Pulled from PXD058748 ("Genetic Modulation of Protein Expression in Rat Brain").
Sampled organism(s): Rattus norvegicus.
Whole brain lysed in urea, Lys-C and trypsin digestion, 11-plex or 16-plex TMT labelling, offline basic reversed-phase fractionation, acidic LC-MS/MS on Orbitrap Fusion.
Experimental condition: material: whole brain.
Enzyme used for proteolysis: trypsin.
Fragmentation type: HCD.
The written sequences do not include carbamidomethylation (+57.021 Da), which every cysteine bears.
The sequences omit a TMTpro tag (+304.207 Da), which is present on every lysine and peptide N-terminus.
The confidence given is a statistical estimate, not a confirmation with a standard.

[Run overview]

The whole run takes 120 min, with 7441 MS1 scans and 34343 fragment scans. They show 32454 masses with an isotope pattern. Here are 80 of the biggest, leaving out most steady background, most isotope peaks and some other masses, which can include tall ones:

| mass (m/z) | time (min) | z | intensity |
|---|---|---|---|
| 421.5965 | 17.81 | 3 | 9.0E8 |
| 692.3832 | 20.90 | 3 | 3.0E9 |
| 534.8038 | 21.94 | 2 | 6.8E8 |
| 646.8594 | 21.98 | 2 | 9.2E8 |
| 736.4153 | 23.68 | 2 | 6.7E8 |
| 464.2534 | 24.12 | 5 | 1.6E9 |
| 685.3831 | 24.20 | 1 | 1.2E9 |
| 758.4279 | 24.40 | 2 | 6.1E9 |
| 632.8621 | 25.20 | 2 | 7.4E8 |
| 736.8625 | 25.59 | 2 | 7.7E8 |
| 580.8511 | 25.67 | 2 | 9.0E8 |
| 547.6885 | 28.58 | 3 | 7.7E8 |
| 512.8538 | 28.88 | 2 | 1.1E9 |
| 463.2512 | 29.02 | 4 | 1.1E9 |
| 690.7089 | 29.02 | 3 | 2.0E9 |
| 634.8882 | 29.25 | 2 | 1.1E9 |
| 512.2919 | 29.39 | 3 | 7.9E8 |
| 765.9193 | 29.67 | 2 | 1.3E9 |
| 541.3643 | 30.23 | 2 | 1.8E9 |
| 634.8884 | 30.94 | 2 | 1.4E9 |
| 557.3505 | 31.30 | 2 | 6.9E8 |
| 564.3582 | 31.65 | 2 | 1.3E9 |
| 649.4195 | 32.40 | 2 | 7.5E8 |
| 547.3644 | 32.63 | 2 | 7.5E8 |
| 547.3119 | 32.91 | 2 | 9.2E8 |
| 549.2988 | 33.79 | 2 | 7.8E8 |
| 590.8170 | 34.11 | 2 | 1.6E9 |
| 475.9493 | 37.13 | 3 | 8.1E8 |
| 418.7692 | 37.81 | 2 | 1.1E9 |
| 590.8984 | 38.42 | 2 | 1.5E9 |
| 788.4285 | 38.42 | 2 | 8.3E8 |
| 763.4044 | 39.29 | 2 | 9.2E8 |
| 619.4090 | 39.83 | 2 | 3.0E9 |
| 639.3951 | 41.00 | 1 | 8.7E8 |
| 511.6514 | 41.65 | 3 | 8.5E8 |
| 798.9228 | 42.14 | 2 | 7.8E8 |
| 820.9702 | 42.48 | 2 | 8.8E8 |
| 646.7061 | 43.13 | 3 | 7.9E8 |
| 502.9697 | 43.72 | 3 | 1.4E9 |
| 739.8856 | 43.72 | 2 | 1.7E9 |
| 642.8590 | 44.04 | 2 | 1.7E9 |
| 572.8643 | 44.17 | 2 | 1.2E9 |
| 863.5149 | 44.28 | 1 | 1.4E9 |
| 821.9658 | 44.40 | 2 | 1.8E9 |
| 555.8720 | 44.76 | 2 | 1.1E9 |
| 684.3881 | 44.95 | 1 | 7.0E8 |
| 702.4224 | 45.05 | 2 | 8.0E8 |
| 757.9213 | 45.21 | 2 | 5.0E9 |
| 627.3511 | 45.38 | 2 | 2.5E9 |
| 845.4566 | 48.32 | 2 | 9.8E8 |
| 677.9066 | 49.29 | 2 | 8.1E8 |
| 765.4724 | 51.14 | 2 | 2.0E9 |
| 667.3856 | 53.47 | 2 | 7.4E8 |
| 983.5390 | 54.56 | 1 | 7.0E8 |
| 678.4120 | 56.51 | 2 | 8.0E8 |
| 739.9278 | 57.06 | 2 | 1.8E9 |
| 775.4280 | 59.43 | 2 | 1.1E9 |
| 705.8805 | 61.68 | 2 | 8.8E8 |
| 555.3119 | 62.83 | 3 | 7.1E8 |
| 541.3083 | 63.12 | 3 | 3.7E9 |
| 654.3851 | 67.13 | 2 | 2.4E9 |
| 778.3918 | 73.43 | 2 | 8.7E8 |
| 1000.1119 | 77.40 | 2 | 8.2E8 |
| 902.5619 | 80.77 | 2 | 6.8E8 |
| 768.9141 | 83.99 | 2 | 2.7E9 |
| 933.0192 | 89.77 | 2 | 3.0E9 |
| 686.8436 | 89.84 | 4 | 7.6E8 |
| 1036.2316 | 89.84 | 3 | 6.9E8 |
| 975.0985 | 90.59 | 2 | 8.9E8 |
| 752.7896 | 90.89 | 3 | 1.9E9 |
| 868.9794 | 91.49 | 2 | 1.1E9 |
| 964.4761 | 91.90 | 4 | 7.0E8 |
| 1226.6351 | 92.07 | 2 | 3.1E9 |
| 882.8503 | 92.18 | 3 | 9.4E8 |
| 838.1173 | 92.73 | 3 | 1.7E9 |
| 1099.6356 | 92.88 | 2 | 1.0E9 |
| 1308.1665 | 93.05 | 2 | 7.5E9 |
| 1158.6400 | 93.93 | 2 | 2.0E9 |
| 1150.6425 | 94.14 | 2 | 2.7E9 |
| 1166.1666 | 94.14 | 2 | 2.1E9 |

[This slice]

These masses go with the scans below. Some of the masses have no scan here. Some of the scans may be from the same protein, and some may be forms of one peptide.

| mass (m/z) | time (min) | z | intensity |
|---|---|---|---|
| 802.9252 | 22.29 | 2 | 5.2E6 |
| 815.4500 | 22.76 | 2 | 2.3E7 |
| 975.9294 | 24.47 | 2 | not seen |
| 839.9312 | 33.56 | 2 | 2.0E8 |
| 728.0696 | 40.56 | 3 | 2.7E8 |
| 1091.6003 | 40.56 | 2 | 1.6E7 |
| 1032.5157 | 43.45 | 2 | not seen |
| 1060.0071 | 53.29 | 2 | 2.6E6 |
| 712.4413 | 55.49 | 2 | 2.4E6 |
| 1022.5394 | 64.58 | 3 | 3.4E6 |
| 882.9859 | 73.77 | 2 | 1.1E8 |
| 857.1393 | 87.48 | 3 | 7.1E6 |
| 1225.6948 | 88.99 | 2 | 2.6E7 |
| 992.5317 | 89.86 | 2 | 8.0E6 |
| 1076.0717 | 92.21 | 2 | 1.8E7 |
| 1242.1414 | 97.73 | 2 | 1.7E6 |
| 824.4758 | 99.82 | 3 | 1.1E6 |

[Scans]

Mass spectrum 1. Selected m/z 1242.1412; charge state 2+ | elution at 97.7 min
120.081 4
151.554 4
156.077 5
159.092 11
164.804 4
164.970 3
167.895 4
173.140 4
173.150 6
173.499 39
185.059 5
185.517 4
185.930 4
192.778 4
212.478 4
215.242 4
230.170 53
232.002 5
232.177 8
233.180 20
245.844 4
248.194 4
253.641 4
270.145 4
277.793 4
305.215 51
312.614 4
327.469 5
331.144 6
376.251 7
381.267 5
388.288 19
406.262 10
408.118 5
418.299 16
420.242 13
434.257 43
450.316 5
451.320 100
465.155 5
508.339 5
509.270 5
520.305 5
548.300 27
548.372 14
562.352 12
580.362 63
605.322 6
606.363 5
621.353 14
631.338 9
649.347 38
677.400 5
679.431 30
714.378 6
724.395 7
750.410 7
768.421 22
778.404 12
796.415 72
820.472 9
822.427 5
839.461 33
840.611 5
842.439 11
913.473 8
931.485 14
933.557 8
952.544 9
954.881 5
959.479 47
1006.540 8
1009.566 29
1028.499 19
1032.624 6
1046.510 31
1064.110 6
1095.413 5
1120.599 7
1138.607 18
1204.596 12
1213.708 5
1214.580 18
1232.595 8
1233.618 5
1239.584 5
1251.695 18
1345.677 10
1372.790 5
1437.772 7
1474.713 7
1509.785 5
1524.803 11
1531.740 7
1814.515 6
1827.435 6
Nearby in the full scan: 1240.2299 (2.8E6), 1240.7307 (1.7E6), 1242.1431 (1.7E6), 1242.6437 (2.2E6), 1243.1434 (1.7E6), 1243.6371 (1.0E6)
Ranked matches:
  ENTFYSWLEGLCVEK (high, 99%)
Annotation: 451.320 y1 | 796.415 b4 | 580.362 y2 | 305.215 intact tag | 959.479 b5 | 434.257 b1 | 649.347 b3 | 839.461 y4 | 1046.510 b6 | 679.431 y3 | 1009.566 y6 | 548.300 b2 | 768.421 a4 | 1028.499 b6-H2O | 1214.580 b7-H2O | 1251.695 y8 | 1138.607 y7 | 931.485 a5 | 621.353 a3 | 1204.596 a7 | 562.352 y2-H2O | 778.404 b4-H2O | 1524.803 y10 | 159.092 imm(W) | 406.262 a1 | 1345.677 b8 | 631.338 b3-H2O | 952.544 y5 | 1232.595 b7 | 1474.713 b9 | 1120.599 y7-H2O | 1531.740 b10 | 1437.772 y9 | 331.144 int. GLC | 520.305 a2 | 822.427 y4-NH3 | 1233.618 parent-NH3(2+) | 120.081 imm(F)

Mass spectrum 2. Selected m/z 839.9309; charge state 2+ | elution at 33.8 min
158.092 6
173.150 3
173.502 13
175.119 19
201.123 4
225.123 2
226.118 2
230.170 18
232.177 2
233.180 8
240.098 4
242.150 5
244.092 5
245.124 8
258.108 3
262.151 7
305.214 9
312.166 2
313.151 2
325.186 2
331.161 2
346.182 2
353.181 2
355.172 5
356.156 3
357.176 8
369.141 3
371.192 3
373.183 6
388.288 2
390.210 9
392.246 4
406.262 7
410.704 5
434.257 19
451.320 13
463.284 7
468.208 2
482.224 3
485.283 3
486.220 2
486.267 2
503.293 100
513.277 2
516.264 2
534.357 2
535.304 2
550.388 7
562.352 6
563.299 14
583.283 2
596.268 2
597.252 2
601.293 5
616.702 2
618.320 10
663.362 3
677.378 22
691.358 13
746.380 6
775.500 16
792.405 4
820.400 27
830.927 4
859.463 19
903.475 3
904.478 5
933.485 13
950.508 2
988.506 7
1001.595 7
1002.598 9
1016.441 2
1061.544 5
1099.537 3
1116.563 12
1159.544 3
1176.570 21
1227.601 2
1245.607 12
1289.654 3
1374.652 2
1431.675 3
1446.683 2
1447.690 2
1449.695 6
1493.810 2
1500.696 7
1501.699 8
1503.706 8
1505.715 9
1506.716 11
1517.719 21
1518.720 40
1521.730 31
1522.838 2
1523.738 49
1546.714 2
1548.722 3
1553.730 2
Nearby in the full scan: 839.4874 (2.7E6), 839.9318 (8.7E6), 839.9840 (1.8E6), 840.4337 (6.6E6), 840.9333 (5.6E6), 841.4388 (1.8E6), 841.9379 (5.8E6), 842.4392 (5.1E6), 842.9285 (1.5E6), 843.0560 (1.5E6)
Ranked matches:
  EEQELQDIQSR (high, 99%)
Annotation: 503.293 y4 | 820.400 b4 | 1176.570 b7 | 434.257 b1 | 859.463 y7 | 175.119 y1 | 563.299 b2 | 691.358 b3 | 933.485 b5 | 1116.563 y9 | 1245.607 y10 | 618.320 y5 | 390.210 y3 | 305.214 intact tag | 357.176 int. LQD | 245.124 y2-NH3 | 988.506 y8 | 262.151 y2 | 406.262 a1 | 158.092 y1-NH3 | 373.183 y3-NH3 | 746.380 y6 | 244.092 int. QD | 1061.544 b6 | 242.150 int. LQ | 601.293 y5-NH3 | 792.405 a4 | 830.927 parent-H2O(2+) | 240.098 int. EQ-H2O | 371.192 int. QEL | 1289.654 b8 | 663.362 a3 | 1099.537 y9-NH3 | 258.108 int. EQ | 485.283 y4-H2O | 1159.544 b7-NH3 | 535.304 a2 | 486.267 y4-NH3 | 353.181 int. QEL-H2O | 486.220 int. ELQD | 1227.601 y10-H2O

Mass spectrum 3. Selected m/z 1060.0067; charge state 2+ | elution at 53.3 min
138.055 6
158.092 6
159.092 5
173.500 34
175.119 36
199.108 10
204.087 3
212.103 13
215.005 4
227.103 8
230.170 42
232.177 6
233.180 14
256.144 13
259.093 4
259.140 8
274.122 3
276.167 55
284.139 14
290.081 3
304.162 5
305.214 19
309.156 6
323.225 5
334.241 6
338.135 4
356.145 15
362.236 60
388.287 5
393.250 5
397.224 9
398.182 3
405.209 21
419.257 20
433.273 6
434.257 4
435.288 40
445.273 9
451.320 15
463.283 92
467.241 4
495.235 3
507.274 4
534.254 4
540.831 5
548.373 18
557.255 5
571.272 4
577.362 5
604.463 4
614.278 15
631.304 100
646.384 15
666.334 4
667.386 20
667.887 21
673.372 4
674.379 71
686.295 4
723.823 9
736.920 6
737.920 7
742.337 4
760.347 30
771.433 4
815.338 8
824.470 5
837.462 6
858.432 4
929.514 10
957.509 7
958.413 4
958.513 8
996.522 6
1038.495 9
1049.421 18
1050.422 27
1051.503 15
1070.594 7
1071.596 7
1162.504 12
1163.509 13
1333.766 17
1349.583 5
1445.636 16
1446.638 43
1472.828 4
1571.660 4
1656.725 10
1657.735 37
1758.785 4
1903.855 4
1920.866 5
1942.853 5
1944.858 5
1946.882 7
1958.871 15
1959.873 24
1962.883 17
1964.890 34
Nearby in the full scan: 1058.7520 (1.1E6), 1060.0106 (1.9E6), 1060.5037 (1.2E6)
Ranked matches:
  GTPNPWLCEEPEETR (high, 99%)
Annotation: 631.304 y5 | 463.283 b2 | 674.379 b4 | 362.236 b1 | 276.167 y2 | 435.288 a2 | 175.119 y1 | 760.347 y6 | 405.209 y3 | 305.214 intact tag | 1049.421 y8 | 1445.636 y11 | 614.278 y5-NH3 | 646.384 a4 | 356.145 int. EEP | 1051.503 parent-NH3(2+) | 284.139 int. PW | 1163.509 y9 13C | 256.144 int. PW-CO | 212.103 int. PN | 1162.504 y9 | 1656.725 y13 | 199.108 int. TP | 929.514 a6 | 445.273 b2-H2O | 397.224 int. PWL | 227.103 int. EP | 815.338 int. PWLCEE | 259.140 y2-NH3 | 1071.596 b7 13C | 1070.594 b7 | 957.509 b6 | 158.092 y1-NH3 | 309.156 int. PNP | 334.241 a1 | 557.255 int. PWLC | 159.092 imm(W) | 534.254 y4 | 686.295 int. PWLCE | 742.337 y6-H2O | 771.433 b5 | 338.135 int. EEP-H2O | 259.093 int. EE | 495.235 int. PNPW | 290.081 int. CE | 398.182 int. NPW | 274.122 int. LC

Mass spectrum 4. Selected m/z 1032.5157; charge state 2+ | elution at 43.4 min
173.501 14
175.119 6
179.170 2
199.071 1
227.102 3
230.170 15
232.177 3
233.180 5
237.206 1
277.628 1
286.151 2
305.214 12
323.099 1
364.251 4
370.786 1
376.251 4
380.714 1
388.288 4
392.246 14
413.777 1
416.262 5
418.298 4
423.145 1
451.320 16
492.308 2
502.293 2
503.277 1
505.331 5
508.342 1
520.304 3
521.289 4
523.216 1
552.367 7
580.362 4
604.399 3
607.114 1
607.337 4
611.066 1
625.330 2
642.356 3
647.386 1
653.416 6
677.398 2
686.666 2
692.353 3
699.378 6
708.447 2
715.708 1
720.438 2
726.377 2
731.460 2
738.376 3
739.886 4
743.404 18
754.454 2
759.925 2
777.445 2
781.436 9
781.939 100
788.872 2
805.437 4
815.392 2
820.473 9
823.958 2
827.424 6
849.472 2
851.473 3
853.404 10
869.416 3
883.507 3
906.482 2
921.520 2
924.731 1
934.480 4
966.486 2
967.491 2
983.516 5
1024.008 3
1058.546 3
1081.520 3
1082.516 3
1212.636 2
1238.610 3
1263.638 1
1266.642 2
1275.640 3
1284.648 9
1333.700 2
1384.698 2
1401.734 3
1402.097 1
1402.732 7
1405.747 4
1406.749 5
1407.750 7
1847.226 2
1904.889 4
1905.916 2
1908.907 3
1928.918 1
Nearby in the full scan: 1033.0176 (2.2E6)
Ranked matches:
  SQSMDIDGVSCEK (high, 99%)
Annotation: 451.320 y1 | 392.246 b1 | 305.214 intact tag | 853.404 b5 | 827.424 y4 | 983.516 y6 | 364.251 a1 | 580.362 y2 | 607.337 b3 | 520.304 b2 | 1082.516 b7 13C | 738.376 b4 | 1024.008 parent-NH3(2+) | 1081.520 b7 | 967.491 b6 13C | 966.486 b6 | 492.308 a2 | 502.293 b2-H2O | 503.277 b2-NH3

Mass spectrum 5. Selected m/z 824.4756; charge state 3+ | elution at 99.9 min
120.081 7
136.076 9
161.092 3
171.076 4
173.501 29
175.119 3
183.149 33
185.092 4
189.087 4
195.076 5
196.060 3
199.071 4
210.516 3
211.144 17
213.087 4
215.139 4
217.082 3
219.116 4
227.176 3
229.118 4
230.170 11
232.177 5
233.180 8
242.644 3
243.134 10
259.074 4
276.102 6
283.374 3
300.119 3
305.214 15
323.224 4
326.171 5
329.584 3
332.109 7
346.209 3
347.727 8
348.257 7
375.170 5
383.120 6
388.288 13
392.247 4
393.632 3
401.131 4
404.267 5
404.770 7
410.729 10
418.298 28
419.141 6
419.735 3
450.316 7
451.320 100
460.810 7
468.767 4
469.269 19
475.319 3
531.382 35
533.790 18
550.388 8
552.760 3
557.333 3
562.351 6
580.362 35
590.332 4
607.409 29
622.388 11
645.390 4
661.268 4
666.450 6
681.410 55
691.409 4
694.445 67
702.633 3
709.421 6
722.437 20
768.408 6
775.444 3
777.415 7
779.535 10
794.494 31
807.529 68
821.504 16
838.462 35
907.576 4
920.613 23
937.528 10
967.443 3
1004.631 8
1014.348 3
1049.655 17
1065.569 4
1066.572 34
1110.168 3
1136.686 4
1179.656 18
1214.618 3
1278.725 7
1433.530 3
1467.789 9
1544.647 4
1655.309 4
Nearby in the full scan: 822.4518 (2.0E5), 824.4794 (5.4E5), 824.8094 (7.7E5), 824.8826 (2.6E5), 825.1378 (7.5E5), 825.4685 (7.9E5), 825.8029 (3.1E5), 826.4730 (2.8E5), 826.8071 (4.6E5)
Ranked matches:
  LLYLLESTDDPIITEK (high, 99%)
Annotation: 451.320 y1 | 807.529 b4 | 694.445 b3 | 681.410 y3 | 580.362 y2 | 531.382 b2 | 183.149 int. PI-CO | 794.494 y4 | 418.298 b1 | 920.613 b5 | 211.144 int. PI | 1049.655 b6 | 305.214 intact tag | 779.535 a4 | 243.134 int. LE | 136.076 imm(Y) | 1467.789 b10 | 1004.631 y6 | 332.109 int. TDD | 666.450 a3 | 419.141 int. STDD | 562.351 y2-H2O | 326.171 int. DPI | 213.087 int. DP | 171.076 int. ST-H2O | 199.071 int. ES-H2O | 1136.686 b7 | 215.139 int. IT | 189.087 int. ST | 907.576 y5 | 185.092 int. DP-CO | 227.176 int. LL | 217.082 int. ES | 161.092 int. ST-CO

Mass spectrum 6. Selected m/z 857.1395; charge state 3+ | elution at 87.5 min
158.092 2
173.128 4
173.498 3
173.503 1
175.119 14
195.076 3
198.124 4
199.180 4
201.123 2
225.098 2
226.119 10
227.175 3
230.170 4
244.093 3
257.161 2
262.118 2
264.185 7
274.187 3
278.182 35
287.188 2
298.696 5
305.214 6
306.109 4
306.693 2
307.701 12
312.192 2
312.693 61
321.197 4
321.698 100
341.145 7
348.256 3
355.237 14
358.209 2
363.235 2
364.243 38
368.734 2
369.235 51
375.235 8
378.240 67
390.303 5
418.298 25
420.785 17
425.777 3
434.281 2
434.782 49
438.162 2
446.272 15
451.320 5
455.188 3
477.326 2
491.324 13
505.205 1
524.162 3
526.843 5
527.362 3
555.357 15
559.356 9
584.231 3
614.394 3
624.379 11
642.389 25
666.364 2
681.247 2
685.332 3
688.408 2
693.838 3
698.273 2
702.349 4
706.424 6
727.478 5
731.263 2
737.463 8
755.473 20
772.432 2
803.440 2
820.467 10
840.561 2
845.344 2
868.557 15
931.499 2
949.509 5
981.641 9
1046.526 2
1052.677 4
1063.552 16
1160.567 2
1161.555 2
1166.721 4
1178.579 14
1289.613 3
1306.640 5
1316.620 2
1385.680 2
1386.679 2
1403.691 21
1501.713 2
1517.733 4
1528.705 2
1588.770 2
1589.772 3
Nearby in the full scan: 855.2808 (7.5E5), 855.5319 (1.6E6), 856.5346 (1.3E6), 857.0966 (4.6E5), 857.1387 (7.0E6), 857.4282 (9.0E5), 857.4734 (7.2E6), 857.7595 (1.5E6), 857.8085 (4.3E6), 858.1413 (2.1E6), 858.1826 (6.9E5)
Ranked matches:
  LHSIILANPQDNENFIATVR (high, 99%)
Annotation: 321.698 b3(2+) | 378.240 b4(2+) | 312.693 b3-H2O(2+) | 369.235 b4-H2O(2+) | 434.782 b5(2+) | 278.182 b2(2+) | 642.389 b3 | 418.298 b1 | 1403.691 y12 | 755.473 b4 | 1063.552 y9 | 446.272 y4 | 868.557 b5 | 555.357 b2 | 1178.579 y10 | 175.119 y1 | 491.324 b6(2+) | 624.379 b3-H2O | 820.467 y7 | 226.119 int. PQ | 559.356 y5 | 981.641 b6 | 375.235 y3 | 737.463 b4-H2O | 341.145 int. PQD | 706.424 y6 | 305.214 intact tag | 390.303 a1 | 949.509 y8 | 727.478 a4 | 1306.640 y11 | 526.843 b7(2+) | 702.349 y12(2+) | 1166.721 b8 | 1052.677 b7 | 1517.733 y13 | 199.180 int. II-CO | 173.128 int. SI-CO | 198.124 int. PQ-CO | 455.188 int. NPQD | 274.187 y2 | 527.362 a2 | 614.394 a3 | 693.838 y12-NH3(2+) | 1289.613 y11-NH3 | 244.093 int. QD | 1589.772 y14 13C | 227.175 int. II | 425.777 b5-H2O(2+) | 584.231 int. PQDNE | 931.499 y8-H2O | 1386.679 y12-H2O 13C | 201.123 int. SI | 257.161 y2-NH3 | 803.440 y7-NH3 | 225.098 int. HS | 1046.526 y9-NH3 | 840.561 a5 | 1588.770 y14 | 688.408 y6-H2O | 1161.555 y10-NH3 | 1385.680 y12-H2O | 358.209 y3-NH3 | 158.092 y1-NH3 | 698.273 int. PQDNEN | 1160.567 y10-H2O | 262.118 int. NF | 505.205 int. NENF

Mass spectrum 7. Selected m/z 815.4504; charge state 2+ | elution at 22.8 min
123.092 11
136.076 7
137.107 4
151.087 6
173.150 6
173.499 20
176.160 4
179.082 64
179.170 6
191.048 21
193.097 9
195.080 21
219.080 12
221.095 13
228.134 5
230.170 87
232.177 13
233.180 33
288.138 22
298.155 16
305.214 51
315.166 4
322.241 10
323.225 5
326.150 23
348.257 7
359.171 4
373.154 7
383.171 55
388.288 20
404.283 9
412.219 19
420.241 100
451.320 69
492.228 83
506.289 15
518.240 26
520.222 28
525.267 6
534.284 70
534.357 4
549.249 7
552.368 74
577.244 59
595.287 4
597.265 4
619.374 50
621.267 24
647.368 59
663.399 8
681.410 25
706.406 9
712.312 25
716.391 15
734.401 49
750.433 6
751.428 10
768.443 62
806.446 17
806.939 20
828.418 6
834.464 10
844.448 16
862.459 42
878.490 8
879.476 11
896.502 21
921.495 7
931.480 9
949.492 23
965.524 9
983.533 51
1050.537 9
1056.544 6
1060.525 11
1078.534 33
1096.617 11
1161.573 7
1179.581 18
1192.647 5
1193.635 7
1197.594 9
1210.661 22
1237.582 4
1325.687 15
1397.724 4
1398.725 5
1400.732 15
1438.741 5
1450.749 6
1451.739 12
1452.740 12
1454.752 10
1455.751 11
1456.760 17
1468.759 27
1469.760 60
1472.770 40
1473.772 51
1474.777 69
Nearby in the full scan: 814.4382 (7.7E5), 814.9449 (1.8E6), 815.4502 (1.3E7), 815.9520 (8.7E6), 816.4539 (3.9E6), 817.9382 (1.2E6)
Ranked matches:
  DNLSQSETK (high, 99%)
Annotation: 420.241 b1 | 552.368 y2 | 534.284 b2 | 451.320 y1 | 768.443 y4 | 647.368 b3 | 305.214 intact tag | 983.533 y6 | 619.374 a3 | 734.401 b4 | 862.459 b5 | 1078.534 b7 | 681.410 y3 | 949.492 b6 | 1210.661 y8 | 896.502 y5 | 806.939 parent-NH3(2+) | 1179.581 b8 | 806.446 parent-H2O(2+) | 844.448 b5-H2O | 506.289 a2 | 716.391 b4-H2O | 879.476 y5-NH3 | 1096.617 y7 | 1060.525 b7-H2O | 834.464 a5 | 706.406 a4 | 965.524 y6-H2O | 1050.537 a7 | 931.480 b6-H2O | 878.490 y5-H2O | 663.399 y3-H2O | 1161.573 b8-H2O | 921.495 a6 | 1193.635 y8-NH3 | 750.433 y4-H2O | 1192.647 y8-H2O | 228.134 int. NL | 534.357 y2-H2O | 315.166 int. NLS

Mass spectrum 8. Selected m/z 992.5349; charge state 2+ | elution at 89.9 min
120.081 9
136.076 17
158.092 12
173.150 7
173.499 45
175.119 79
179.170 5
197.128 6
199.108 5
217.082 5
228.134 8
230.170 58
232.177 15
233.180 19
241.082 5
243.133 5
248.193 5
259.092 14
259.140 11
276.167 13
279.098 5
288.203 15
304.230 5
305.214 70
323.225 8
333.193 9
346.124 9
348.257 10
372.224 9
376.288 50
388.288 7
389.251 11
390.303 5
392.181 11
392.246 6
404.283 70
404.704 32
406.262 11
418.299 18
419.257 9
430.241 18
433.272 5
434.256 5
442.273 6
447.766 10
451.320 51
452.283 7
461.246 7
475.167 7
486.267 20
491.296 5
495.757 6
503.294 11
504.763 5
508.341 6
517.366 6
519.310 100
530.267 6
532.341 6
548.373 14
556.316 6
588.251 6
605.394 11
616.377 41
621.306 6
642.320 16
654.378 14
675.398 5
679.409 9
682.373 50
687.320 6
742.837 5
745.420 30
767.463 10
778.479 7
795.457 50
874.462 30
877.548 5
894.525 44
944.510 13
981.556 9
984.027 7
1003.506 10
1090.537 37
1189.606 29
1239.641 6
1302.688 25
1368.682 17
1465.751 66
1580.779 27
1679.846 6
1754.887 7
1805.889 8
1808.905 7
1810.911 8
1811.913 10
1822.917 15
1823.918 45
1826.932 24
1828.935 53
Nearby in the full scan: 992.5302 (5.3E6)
Ranked matches:
  VDYLVSEEEINLTR (high, 99%)
Annotation: 519.310 b2 | 175.119 y1 | 305.214 intact tag | 404.283 b1 | 1465.751 y12 | 376.288 a1 | 795.457 b4 | 682.373 b3 | 894.525 b5 | 616.377 y5 | 1090.537 y9 | 874.462 y7 | 745.420 y6 | 1189.606 y10 | 1580.779 y13 | 1302.688 y11 | 486.267 y4-NH3 | 1368.682 b9 | 136.076 imm(Y) | 654.378 a3 | 259.092 int. EE | 276.167 y2 | 158.092 y1-NH3 | 389.251 y3 | 259.140 y2-NH3 | 392.181 int. DYL | 503.294 y4 | 1003.506 y8 | 767.463 a4 | 346.124 int. SEE | 372.224 y3-NH3 | 981.556 b6 | 228.134 int. IN | 475.167 int. SEEE | 1239.641 b8 | 279.098 int. DY | 243.133 int. EI | 217.082 int. SE | 241.082 int. EE-H2O

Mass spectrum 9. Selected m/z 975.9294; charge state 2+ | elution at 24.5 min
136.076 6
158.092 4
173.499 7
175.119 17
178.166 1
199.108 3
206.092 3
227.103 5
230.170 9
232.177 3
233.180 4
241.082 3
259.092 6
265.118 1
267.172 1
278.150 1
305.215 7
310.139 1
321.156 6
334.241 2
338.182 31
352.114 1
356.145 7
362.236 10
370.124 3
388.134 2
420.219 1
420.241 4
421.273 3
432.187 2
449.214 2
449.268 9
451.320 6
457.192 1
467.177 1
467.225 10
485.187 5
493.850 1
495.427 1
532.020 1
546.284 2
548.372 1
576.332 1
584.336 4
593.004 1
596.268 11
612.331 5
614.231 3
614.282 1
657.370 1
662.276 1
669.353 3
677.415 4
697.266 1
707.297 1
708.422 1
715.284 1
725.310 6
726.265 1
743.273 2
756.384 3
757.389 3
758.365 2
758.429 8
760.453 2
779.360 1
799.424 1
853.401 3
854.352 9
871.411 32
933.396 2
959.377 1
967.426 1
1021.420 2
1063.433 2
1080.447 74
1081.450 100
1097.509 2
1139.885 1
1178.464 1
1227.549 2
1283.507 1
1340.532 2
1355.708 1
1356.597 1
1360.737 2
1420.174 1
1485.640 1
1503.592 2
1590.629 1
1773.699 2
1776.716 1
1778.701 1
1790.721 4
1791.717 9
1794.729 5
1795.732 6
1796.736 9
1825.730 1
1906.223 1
Ranked matches:
  GSYGSDPEEEEEYR (high, 99%)
Annotation: 1081.450 y8 13C | 1080.447 y8 | 871.411 b6 | 338.182 y2 | 175.119 y1 | 596.268 y4 | 467.225 y3 | 362.236 b1 | 449.268 b2 | 854.352 y6 | 356.145 int. PEE | 305.215 intact tag | 136.076 imm(Y) | 321.156 y2-NH3 | 725.310 y5 | 259.092 int. EE | 612.331 b3 | 227.103 int. PE | 485.187 int. PEEE | 584.336 a3 | 158.092 y1-NH3 | 421.273 a2 | 370.124 int. EEE-H2O | 669.353 b4 | 241.082 int. EE-H2O | 199.108 int. PE-CO | 614.231 int. PEEEE | 756.384 b5 | 853.401 b6-H2O | 743.273 int. PEEEEE | 388.134 int. EEE | 334.241 a1 | 449.214 y3-H2O | 1097.509 b8 | 707.297 y5-H2O

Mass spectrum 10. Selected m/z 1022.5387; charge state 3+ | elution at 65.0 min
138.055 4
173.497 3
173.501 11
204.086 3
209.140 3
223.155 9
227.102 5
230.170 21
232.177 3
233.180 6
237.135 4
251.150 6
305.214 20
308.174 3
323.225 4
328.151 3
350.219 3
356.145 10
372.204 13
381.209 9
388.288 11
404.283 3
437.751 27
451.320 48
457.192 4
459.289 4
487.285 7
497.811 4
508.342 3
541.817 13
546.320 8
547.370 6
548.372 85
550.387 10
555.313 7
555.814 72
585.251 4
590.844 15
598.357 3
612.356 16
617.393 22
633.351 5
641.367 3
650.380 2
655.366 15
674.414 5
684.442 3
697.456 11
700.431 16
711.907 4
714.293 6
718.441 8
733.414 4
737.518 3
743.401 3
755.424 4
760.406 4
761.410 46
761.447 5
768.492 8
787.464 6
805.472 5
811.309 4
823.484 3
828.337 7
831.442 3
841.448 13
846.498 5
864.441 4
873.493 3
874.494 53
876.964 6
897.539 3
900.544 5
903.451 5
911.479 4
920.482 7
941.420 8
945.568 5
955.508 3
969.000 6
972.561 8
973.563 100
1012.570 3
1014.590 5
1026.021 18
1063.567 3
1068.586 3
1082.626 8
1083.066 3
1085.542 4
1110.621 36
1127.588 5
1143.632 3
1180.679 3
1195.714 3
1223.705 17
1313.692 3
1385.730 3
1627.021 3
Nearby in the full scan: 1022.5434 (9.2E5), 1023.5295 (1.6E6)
Ranked matches:
  KQEADELSGDASVDDEAFVK (high, 99%)
Annotation: 451.320 y1 | 305.214 intact tag | 655.366 b6(2+) | 590.844 b5(2+) | 841.448 b10(2+) | 697.456 y3 | 550.387 y2 | 768.492 y4 | 920.482 b12(2+) | 876.964 b11(2+) | 1127.588 y7 | 711.907 b7(2+) | 911.479 b12-H2O(2+) | 497.811 b3(2+) | 755.424 b8(2+) | 1313.692 y9 | 737.518 b1 | 897.539 y5 | 1180.679 b5 | 1012.570 y6

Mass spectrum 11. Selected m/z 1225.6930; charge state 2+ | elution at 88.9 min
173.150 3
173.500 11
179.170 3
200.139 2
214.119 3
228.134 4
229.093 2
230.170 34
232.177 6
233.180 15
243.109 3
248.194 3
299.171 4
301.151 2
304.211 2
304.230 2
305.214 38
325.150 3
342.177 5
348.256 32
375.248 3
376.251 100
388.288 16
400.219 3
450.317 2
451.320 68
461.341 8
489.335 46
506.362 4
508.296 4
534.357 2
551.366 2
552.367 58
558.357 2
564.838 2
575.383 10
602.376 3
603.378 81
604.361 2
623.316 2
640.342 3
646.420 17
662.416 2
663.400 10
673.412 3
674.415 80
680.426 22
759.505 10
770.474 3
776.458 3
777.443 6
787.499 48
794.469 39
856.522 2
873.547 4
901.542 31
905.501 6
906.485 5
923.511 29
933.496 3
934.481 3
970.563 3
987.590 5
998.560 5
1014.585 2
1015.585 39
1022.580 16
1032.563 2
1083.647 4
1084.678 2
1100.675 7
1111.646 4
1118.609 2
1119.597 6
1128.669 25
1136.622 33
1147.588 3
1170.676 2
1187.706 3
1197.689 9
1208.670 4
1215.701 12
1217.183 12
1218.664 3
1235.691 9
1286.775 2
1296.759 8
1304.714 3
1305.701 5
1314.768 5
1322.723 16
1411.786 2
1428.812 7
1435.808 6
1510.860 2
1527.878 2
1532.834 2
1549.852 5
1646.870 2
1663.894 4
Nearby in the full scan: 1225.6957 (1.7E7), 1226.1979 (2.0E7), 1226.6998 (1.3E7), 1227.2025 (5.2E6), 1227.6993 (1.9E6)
Ranked matches:
  ALNALNNLSVNVENQTK (high, 99%)
Annotation: 376.251 b1 | 603.378 b3 | 674.415 b4 | 451.320 y1 | 552.367 y2 | 787.499 b5 | 489.335 b2 | 1015.585 b7 | 794.469 y4 | 305.214 intact tag | 1136.622 y7 | 348.256 a1 | 901.542 b6 | 923.511 y5 | 1128.669 b8 | 680.426 y3 | 646.420 a4 | 1322.723 y9 | 1022.580 y6 | 1215.701 b9 | 1217.183 parent-NH3(2+) | 759.505 a5 | 575.383 a3 | 663.400 y3-NH3 | 1197.689 b9-H2O | 1235.691 y8 | 1296.759 b10-H2O | 461.341 a2 | 1428.812 b11 | 1100.675 a8 | 777.443 y4-NH3 | 905.501 y5-H2O | 1119.597 y7-NH3 | 1435.808 y10 | 1314.768 b10 | 987.590 a7 | 906.485 y5-NH3 | 1549.852 y11 | 1305.701 y9-NH3 | 342.177 int. LNN | 998.560 b7-NH3 | 873.547 a6 | 1663.894 y12 | 1111.646 b8-NH3 | 299.171 int. LNA | 228.134 int. LN | 243.109 int. NQ | 214.119 int. VN | 1187.706 a9 | 776.458 y4-H2O | 1304.714 y9-H2O | 1218.664 y8-NH3 | 400.219 int. SVNV | 770.474 b5-NH3 | 662.416 y3-H2O | 534.357 y2-H2O | 301.151 int. SVN | 1411.786 b11-NH3 | 1510.860 b12-NH3 | 1118.609 y7-H2O | 229.093 int. NN | 1527.878 b12 | 1532.834 y11-NH3 | 200.139 int. LN-CO | 1286.775 a10 | 1646.870 y12-NH3

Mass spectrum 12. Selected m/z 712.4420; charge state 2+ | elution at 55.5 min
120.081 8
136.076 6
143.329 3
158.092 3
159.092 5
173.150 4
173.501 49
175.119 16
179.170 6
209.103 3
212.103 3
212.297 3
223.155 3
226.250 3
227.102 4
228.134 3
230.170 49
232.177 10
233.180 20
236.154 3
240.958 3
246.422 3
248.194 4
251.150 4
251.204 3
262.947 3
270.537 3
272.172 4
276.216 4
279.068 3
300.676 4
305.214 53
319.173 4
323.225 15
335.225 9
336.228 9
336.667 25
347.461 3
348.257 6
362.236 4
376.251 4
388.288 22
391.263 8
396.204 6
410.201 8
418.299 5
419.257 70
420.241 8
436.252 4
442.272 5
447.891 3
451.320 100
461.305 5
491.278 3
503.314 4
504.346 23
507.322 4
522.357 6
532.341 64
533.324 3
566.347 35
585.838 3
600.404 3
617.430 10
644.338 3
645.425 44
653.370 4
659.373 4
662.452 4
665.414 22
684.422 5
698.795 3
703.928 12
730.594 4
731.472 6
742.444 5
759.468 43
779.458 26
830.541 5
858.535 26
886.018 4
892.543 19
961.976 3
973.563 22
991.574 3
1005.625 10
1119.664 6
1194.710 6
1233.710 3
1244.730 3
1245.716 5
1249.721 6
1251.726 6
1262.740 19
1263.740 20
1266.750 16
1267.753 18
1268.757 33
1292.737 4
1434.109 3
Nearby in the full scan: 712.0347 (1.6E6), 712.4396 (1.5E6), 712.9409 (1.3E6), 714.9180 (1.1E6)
Ranked matches:
  NLLNVDK (fairly high, 85%)
  none of these (very low, 15%)
Annotation: 451.320 y1 | 419.257 b1 | 532.341 b2 | 305.214 intact tag | 645.425 b3 | 759.468 b4 | 566.347 y2 | 779.458 y4 | 858.535 b5 | 504.346 a2 | 973.563 b6 | 665.414 y3 | 892.543 y5 | 703.928 parent-NH3(2+) | 1005.625 y6 | 617.430 a3 | 391.263 a1 | 731.472 a4 | 830.541 a5 | 742.444 b4-NH3 | 503.314 y6(2+) | 228.134 int. LN

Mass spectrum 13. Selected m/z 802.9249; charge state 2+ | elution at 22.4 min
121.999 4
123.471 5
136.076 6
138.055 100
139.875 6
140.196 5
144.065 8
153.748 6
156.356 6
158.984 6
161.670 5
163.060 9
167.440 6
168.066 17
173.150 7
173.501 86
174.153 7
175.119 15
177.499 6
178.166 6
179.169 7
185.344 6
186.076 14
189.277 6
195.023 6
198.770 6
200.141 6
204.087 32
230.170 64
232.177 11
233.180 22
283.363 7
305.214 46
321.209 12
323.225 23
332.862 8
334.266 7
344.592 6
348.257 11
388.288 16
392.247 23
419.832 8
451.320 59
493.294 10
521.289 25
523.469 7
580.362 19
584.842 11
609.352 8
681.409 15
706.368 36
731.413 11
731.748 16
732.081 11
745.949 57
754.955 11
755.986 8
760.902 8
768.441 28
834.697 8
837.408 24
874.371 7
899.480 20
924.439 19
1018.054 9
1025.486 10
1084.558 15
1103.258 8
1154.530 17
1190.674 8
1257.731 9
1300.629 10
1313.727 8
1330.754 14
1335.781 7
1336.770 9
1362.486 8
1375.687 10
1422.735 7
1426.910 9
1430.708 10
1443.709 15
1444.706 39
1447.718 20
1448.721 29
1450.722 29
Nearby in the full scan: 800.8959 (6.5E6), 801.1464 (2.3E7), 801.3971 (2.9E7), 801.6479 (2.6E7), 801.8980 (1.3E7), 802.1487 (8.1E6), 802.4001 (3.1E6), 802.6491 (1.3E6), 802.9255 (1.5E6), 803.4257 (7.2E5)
Ranked matches:
  SEANMSTEK (high, 99%)
Annotation: 451.320 y1 | 305.214 intact tag | 706.368 b4 | 768.441 y4 | 521.289 b2 | 837.408 b5 | 392.247 b1 | 899.480 y5 | 924.439 b6 | 580.362 y2 | 1154.530 b8 | 1084.558 y7 | 681.409 y3 | 1025.486 b7 | 493.294 a2

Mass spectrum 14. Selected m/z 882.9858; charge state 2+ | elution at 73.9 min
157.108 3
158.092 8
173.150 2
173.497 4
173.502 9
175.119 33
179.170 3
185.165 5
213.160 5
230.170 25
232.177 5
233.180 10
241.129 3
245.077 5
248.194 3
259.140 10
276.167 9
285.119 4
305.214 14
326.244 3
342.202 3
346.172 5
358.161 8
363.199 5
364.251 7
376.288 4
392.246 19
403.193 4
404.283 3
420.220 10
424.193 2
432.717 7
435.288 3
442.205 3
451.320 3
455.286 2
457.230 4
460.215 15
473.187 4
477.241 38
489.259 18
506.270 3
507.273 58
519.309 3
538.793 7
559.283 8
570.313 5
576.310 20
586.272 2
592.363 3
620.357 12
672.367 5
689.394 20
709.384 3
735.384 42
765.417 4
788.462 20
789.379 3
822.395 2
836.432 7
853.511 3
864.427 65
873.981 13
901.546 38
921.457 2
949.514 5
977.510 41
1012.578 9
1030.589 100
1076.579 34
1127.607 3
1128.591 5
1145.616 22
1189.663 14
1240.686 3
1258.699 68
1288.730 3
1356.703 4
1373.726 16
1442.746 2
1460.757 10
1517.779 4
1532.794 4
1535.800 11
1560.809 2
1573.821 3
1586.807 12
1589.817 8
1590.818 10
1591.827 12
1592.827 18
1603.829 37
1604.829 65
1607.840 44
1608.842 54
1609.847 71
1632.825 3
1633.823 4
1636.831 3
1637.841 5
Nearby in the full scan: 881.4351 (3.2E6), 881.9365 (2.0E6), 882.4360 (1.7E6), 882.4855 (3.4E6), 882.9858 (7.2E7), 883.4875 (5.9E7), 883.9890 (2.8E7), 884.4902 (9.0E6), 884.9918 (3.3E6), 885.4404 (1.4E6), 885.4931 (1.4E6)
Ranked matches:
  SDIDEIVLVGGSTR (high, 99%)
Annotation: 1030.589 y10 | 1258.699 y12 | 864.427 b5 | 507.273 b2 | 735.384 b4 | 977.510 b6 | 901.546 y9 | 477.241 y5 | 1076.579 b7 | 175.119 y1 | 1145.616 y11 | 788.462 y8 | 576.310 y6 | 689.394 y7 | 392.246 b1 | 489.259 b2-H2O | 1373.726 y13 | 460.215 y5-NH3 | 1189.663 b8 | 305.214 intact tag | 873.981 parent-H2O(2+) | 620.357 b3 | 259.140 y2-NH3 | 420.220 y4 | 1012.578 y10-H2O | 276.167 y2 | 358.161 int. IDE | 559.283 y6-NH3 | 158.092 y1-NH3 | 836.432 a5 | 364.251 a1 | 1128.591 y11-NH3 | 672.367 y7-NH3 | 949.514 a6 | 213.160 int. IV | 245.077 int. DE | 185.165 int. IV-CO | 363.199 y3 | 346.172 y3-NH3 | 403.193 y4-NH3 | 473.187 int. DIDE | 457.230 int. DEIV | 1356.703 y13-NH3 | 1288.730 b9 | 592.363 a3 | 342.202 int. EIV | 1240.686 y12-H2O | 157.108 y1-H2O | 1127.607 y11-H2O | 326.244 int. IVL | 455.286 int. EIVL

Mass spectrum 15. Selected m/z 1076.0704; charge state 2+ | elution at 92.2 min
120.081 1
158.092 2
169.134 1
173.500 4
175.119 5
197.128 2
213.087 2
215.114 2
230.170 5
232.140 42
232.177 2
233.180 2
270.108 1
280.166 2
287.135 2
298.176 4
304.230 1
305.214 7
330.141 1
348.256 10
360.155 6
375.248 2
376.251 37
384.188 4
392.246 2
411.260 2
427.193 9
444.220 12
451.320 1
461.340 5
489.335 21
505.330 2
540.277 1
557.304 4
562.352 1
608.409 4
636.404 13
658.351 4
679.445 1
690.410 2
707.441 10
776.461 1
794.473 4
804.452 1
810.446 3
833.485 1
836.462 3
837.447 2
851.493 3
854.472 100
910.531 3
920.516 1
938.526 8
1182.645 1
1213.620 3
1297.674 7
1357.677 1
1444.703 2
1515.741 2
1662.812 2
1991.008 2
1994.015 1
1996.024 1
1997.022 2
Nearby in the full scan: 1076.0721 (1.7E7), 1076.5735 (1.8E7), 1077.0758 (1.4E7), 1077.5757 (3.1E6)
Ranked matches:
  AIFASGSPFDPVTLPDGR (high, 99%)
Annotation: 854.472 y8 | 232.140 y2 | 376.251 b1 | 489.335 b2 | 636.404 b3 | 444.220 y4 | 348.256 a1 | 707.441 b4 | 427.193 y4-NH3 | 938.526 b7 | 305.214 intact tag | 1297.674 b10 | 360.155 int. PFD | 461.340 a2 | 175.119 y1 | 298.176 int. PVT | 794.473 b5 | 658.351 y6 | 557.304 y5 | 608.409 a3 | 1213.620 y11 | 836.462 y8-H2O | 851.493 b6 | 910.531 a7 | 837.447 y8-NH3 | 280.166 int. PVT-H2O | 1662.812 y16 | 1444.703 y14 | 1515.741 y15 | 215.114 y2-NH3 | 213.087 int. DP | 197.128 int. PV | 158.092 y1-NH3 | 411.260 int. PVTL | 120.081 imm(F) | 1357.677 y13 | 920.516 b7-H2O | 679.445 a4 | 1182.645 b9 | 540.277 y5-NH3 | 330.141 y3-NH3 | 776.461 b5-H2O | 169.134 int. PV-CO | 833.485 b6-H2O | 270.108 int. PDG

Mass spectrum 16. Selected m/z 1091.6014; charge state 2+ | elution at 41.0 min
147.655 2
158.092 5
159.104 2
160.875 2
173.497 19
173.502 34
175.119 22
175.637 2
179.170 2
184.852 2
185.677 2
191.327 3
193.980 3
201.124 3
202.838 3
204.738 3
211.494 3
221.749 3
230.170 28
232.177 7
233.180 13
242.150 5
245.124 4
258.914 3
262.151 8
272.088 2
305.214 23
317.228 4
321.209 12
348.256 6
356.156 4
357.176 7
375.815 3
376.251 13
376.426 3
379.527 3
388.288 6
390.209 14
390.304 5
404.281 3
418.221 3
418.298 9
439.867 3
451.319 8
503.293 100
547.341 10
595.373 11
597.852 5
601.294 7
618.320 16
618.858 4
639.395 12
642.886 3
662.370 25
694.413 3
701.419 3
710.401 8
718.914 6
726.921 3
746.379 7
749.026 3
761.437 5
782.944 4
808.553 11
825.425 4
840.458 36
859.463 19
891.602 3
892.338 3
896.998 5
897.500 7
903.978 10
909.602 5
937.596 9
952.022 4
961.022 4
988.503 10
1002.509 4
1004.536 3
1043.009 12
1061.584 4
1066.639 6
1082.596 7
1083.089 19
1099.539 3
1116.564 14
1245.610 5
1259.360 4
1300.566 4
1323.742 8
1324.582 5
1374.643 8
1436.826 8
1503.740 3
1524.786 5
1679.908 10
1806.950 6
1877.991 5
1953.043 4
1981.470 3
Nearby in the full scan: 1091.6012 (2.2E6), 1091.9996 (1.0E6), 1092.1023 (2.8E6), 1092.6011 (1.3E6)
Compared with scan 2, the neutral mass is about 503.34 Da heavier. Shared peaks include scan 2's y3, y4, y5, y6, y7, y8, y9 and y10. Moved by the same mass: that scan's b1 to 937.596 (b3 here), b2 to 1066.639 (b4 here), b4 to 1323.742 (b6 here), b5 to 1436.826 (b7 here), b7 to 1679.908 (b9 here).
Ranked matches:
  AKEEQELQDIQSR (high, 99%)
Annotation: 503.293 y4 | 840.458 b9(2+) | 662.370 b6(2+) | 305.214 intact tag | 175.119 y1 | 1083.089 parent-NH3(2+) | 859.463 y7 | 618.320 y5 | 1116.564 y9 | 390.209 y3 | 376.251 b1 | 808.553 b2 | 903.978 y12(2+) | 988.503 y8 | 1679.908 b9 | 937.596 b3 | 262.151 y2 | 1323.742 b6 | 710.401 b7-NH3(2+) | 1436.826 b7 | 1374.643 y11 | 601.294 y5-NH3 | 746.379 y6 | 357.176 int. LQD | 1082.596 parent-H2O(2+) | 897.500 b10(2+) 13C | 718.914 b7(2+) | 1066.639 b4 | 348.256 a1 | 1806.950 y12 | 1245.610 y10 | 896.998 b10(2+) | 242.150 int. LQ | 909.602 a3 | 158.092 y1-NH3 | 952.022 b11-H2O(2+) | 782.944 b8(2+) | 961.022 b11(2+) | 245.124 y2-NH3 | 1099.539 y9-NH3 | 1004.536 b12(2+)

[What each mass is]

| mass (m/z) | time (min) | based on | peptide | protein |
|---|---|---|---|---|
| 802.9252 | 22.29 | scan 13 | SEANMSTEK | Sltm |
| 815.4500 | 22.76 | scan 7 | DNLSQSETK | Tpr |
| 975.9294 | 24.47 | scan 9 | GSYGSDPEEEEEYR | Tjp2 |
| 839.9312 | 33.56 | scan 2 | EEQELQDIQSR | RCG49687, isoform CRA_e (A6K2I5) |
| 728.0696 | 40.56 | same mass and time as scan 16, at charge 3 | AKEEQELQDIQSR | RCG49687, isoform CRA_e (A6K2I5) |
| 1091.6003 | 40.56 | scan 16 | AKEEQELQDIQSR | RCG49687, isoform CRA_e (A6K2I5) |
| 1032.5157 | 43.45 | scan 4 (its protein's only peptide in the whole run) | SQSMDIDGVSCEK | Ube4b (rests on one peptide) |
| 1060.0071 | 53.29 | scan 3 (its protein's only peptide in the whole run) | GTPNPWLCEEPEETR | Stx8 (rests on one peptide) |
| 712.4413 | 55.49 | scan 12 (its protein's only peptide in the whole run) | NLLNVDK | Dock10 (rests on one peptide) |
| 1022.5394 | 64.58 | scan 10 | KQEADELSGDASVDDEAFVK | Sltm |
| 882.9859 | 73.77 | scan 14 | SDIDEIVLVGGSTR | Hspa5 |
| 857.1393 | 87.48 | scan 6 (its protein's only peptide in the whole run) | LHSIILANPQDNENFIATVR | Hmg20a (rests on one peptide) |
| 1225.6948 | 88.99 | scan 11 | ALNALNNLSVNVENQTK | Armc10 |
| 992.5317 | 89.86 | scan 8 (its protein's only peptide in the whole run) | VDYLVSEEEINLTR | Synj2bp (rests on one peptide) |
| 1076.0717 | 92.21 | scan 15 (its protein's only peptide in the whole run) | AIFASGSPFDPVTLPDGR | Me1 (rests on one peptide) |
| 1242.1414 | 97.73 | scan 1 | ENTFYSWLEGLCVEK | Ero1a |
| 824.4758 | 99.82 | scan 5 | LLYLLESTDDPIITEK | Armc10 |

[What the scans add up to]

- Scans 2 and 16: 2 peptides of RCG49687, isoform CRA_e (rCG_49687, A6K2I5). These scans cover residues 195-207 of its 216 residues.
- Scans 5 and 11: 2 peptides of Armadillo repeat-containing protein 10 (Armc10, B1WBW4). These scans cover residues 64-79 and 121-137 of its 306 residues.
- Scans 10 and 13: 2 peptides of SAFB-like transcription modulator (Sltm, A0A0G2K904). These scans cover residues 88-107 and 885-893 of its 1034 residues.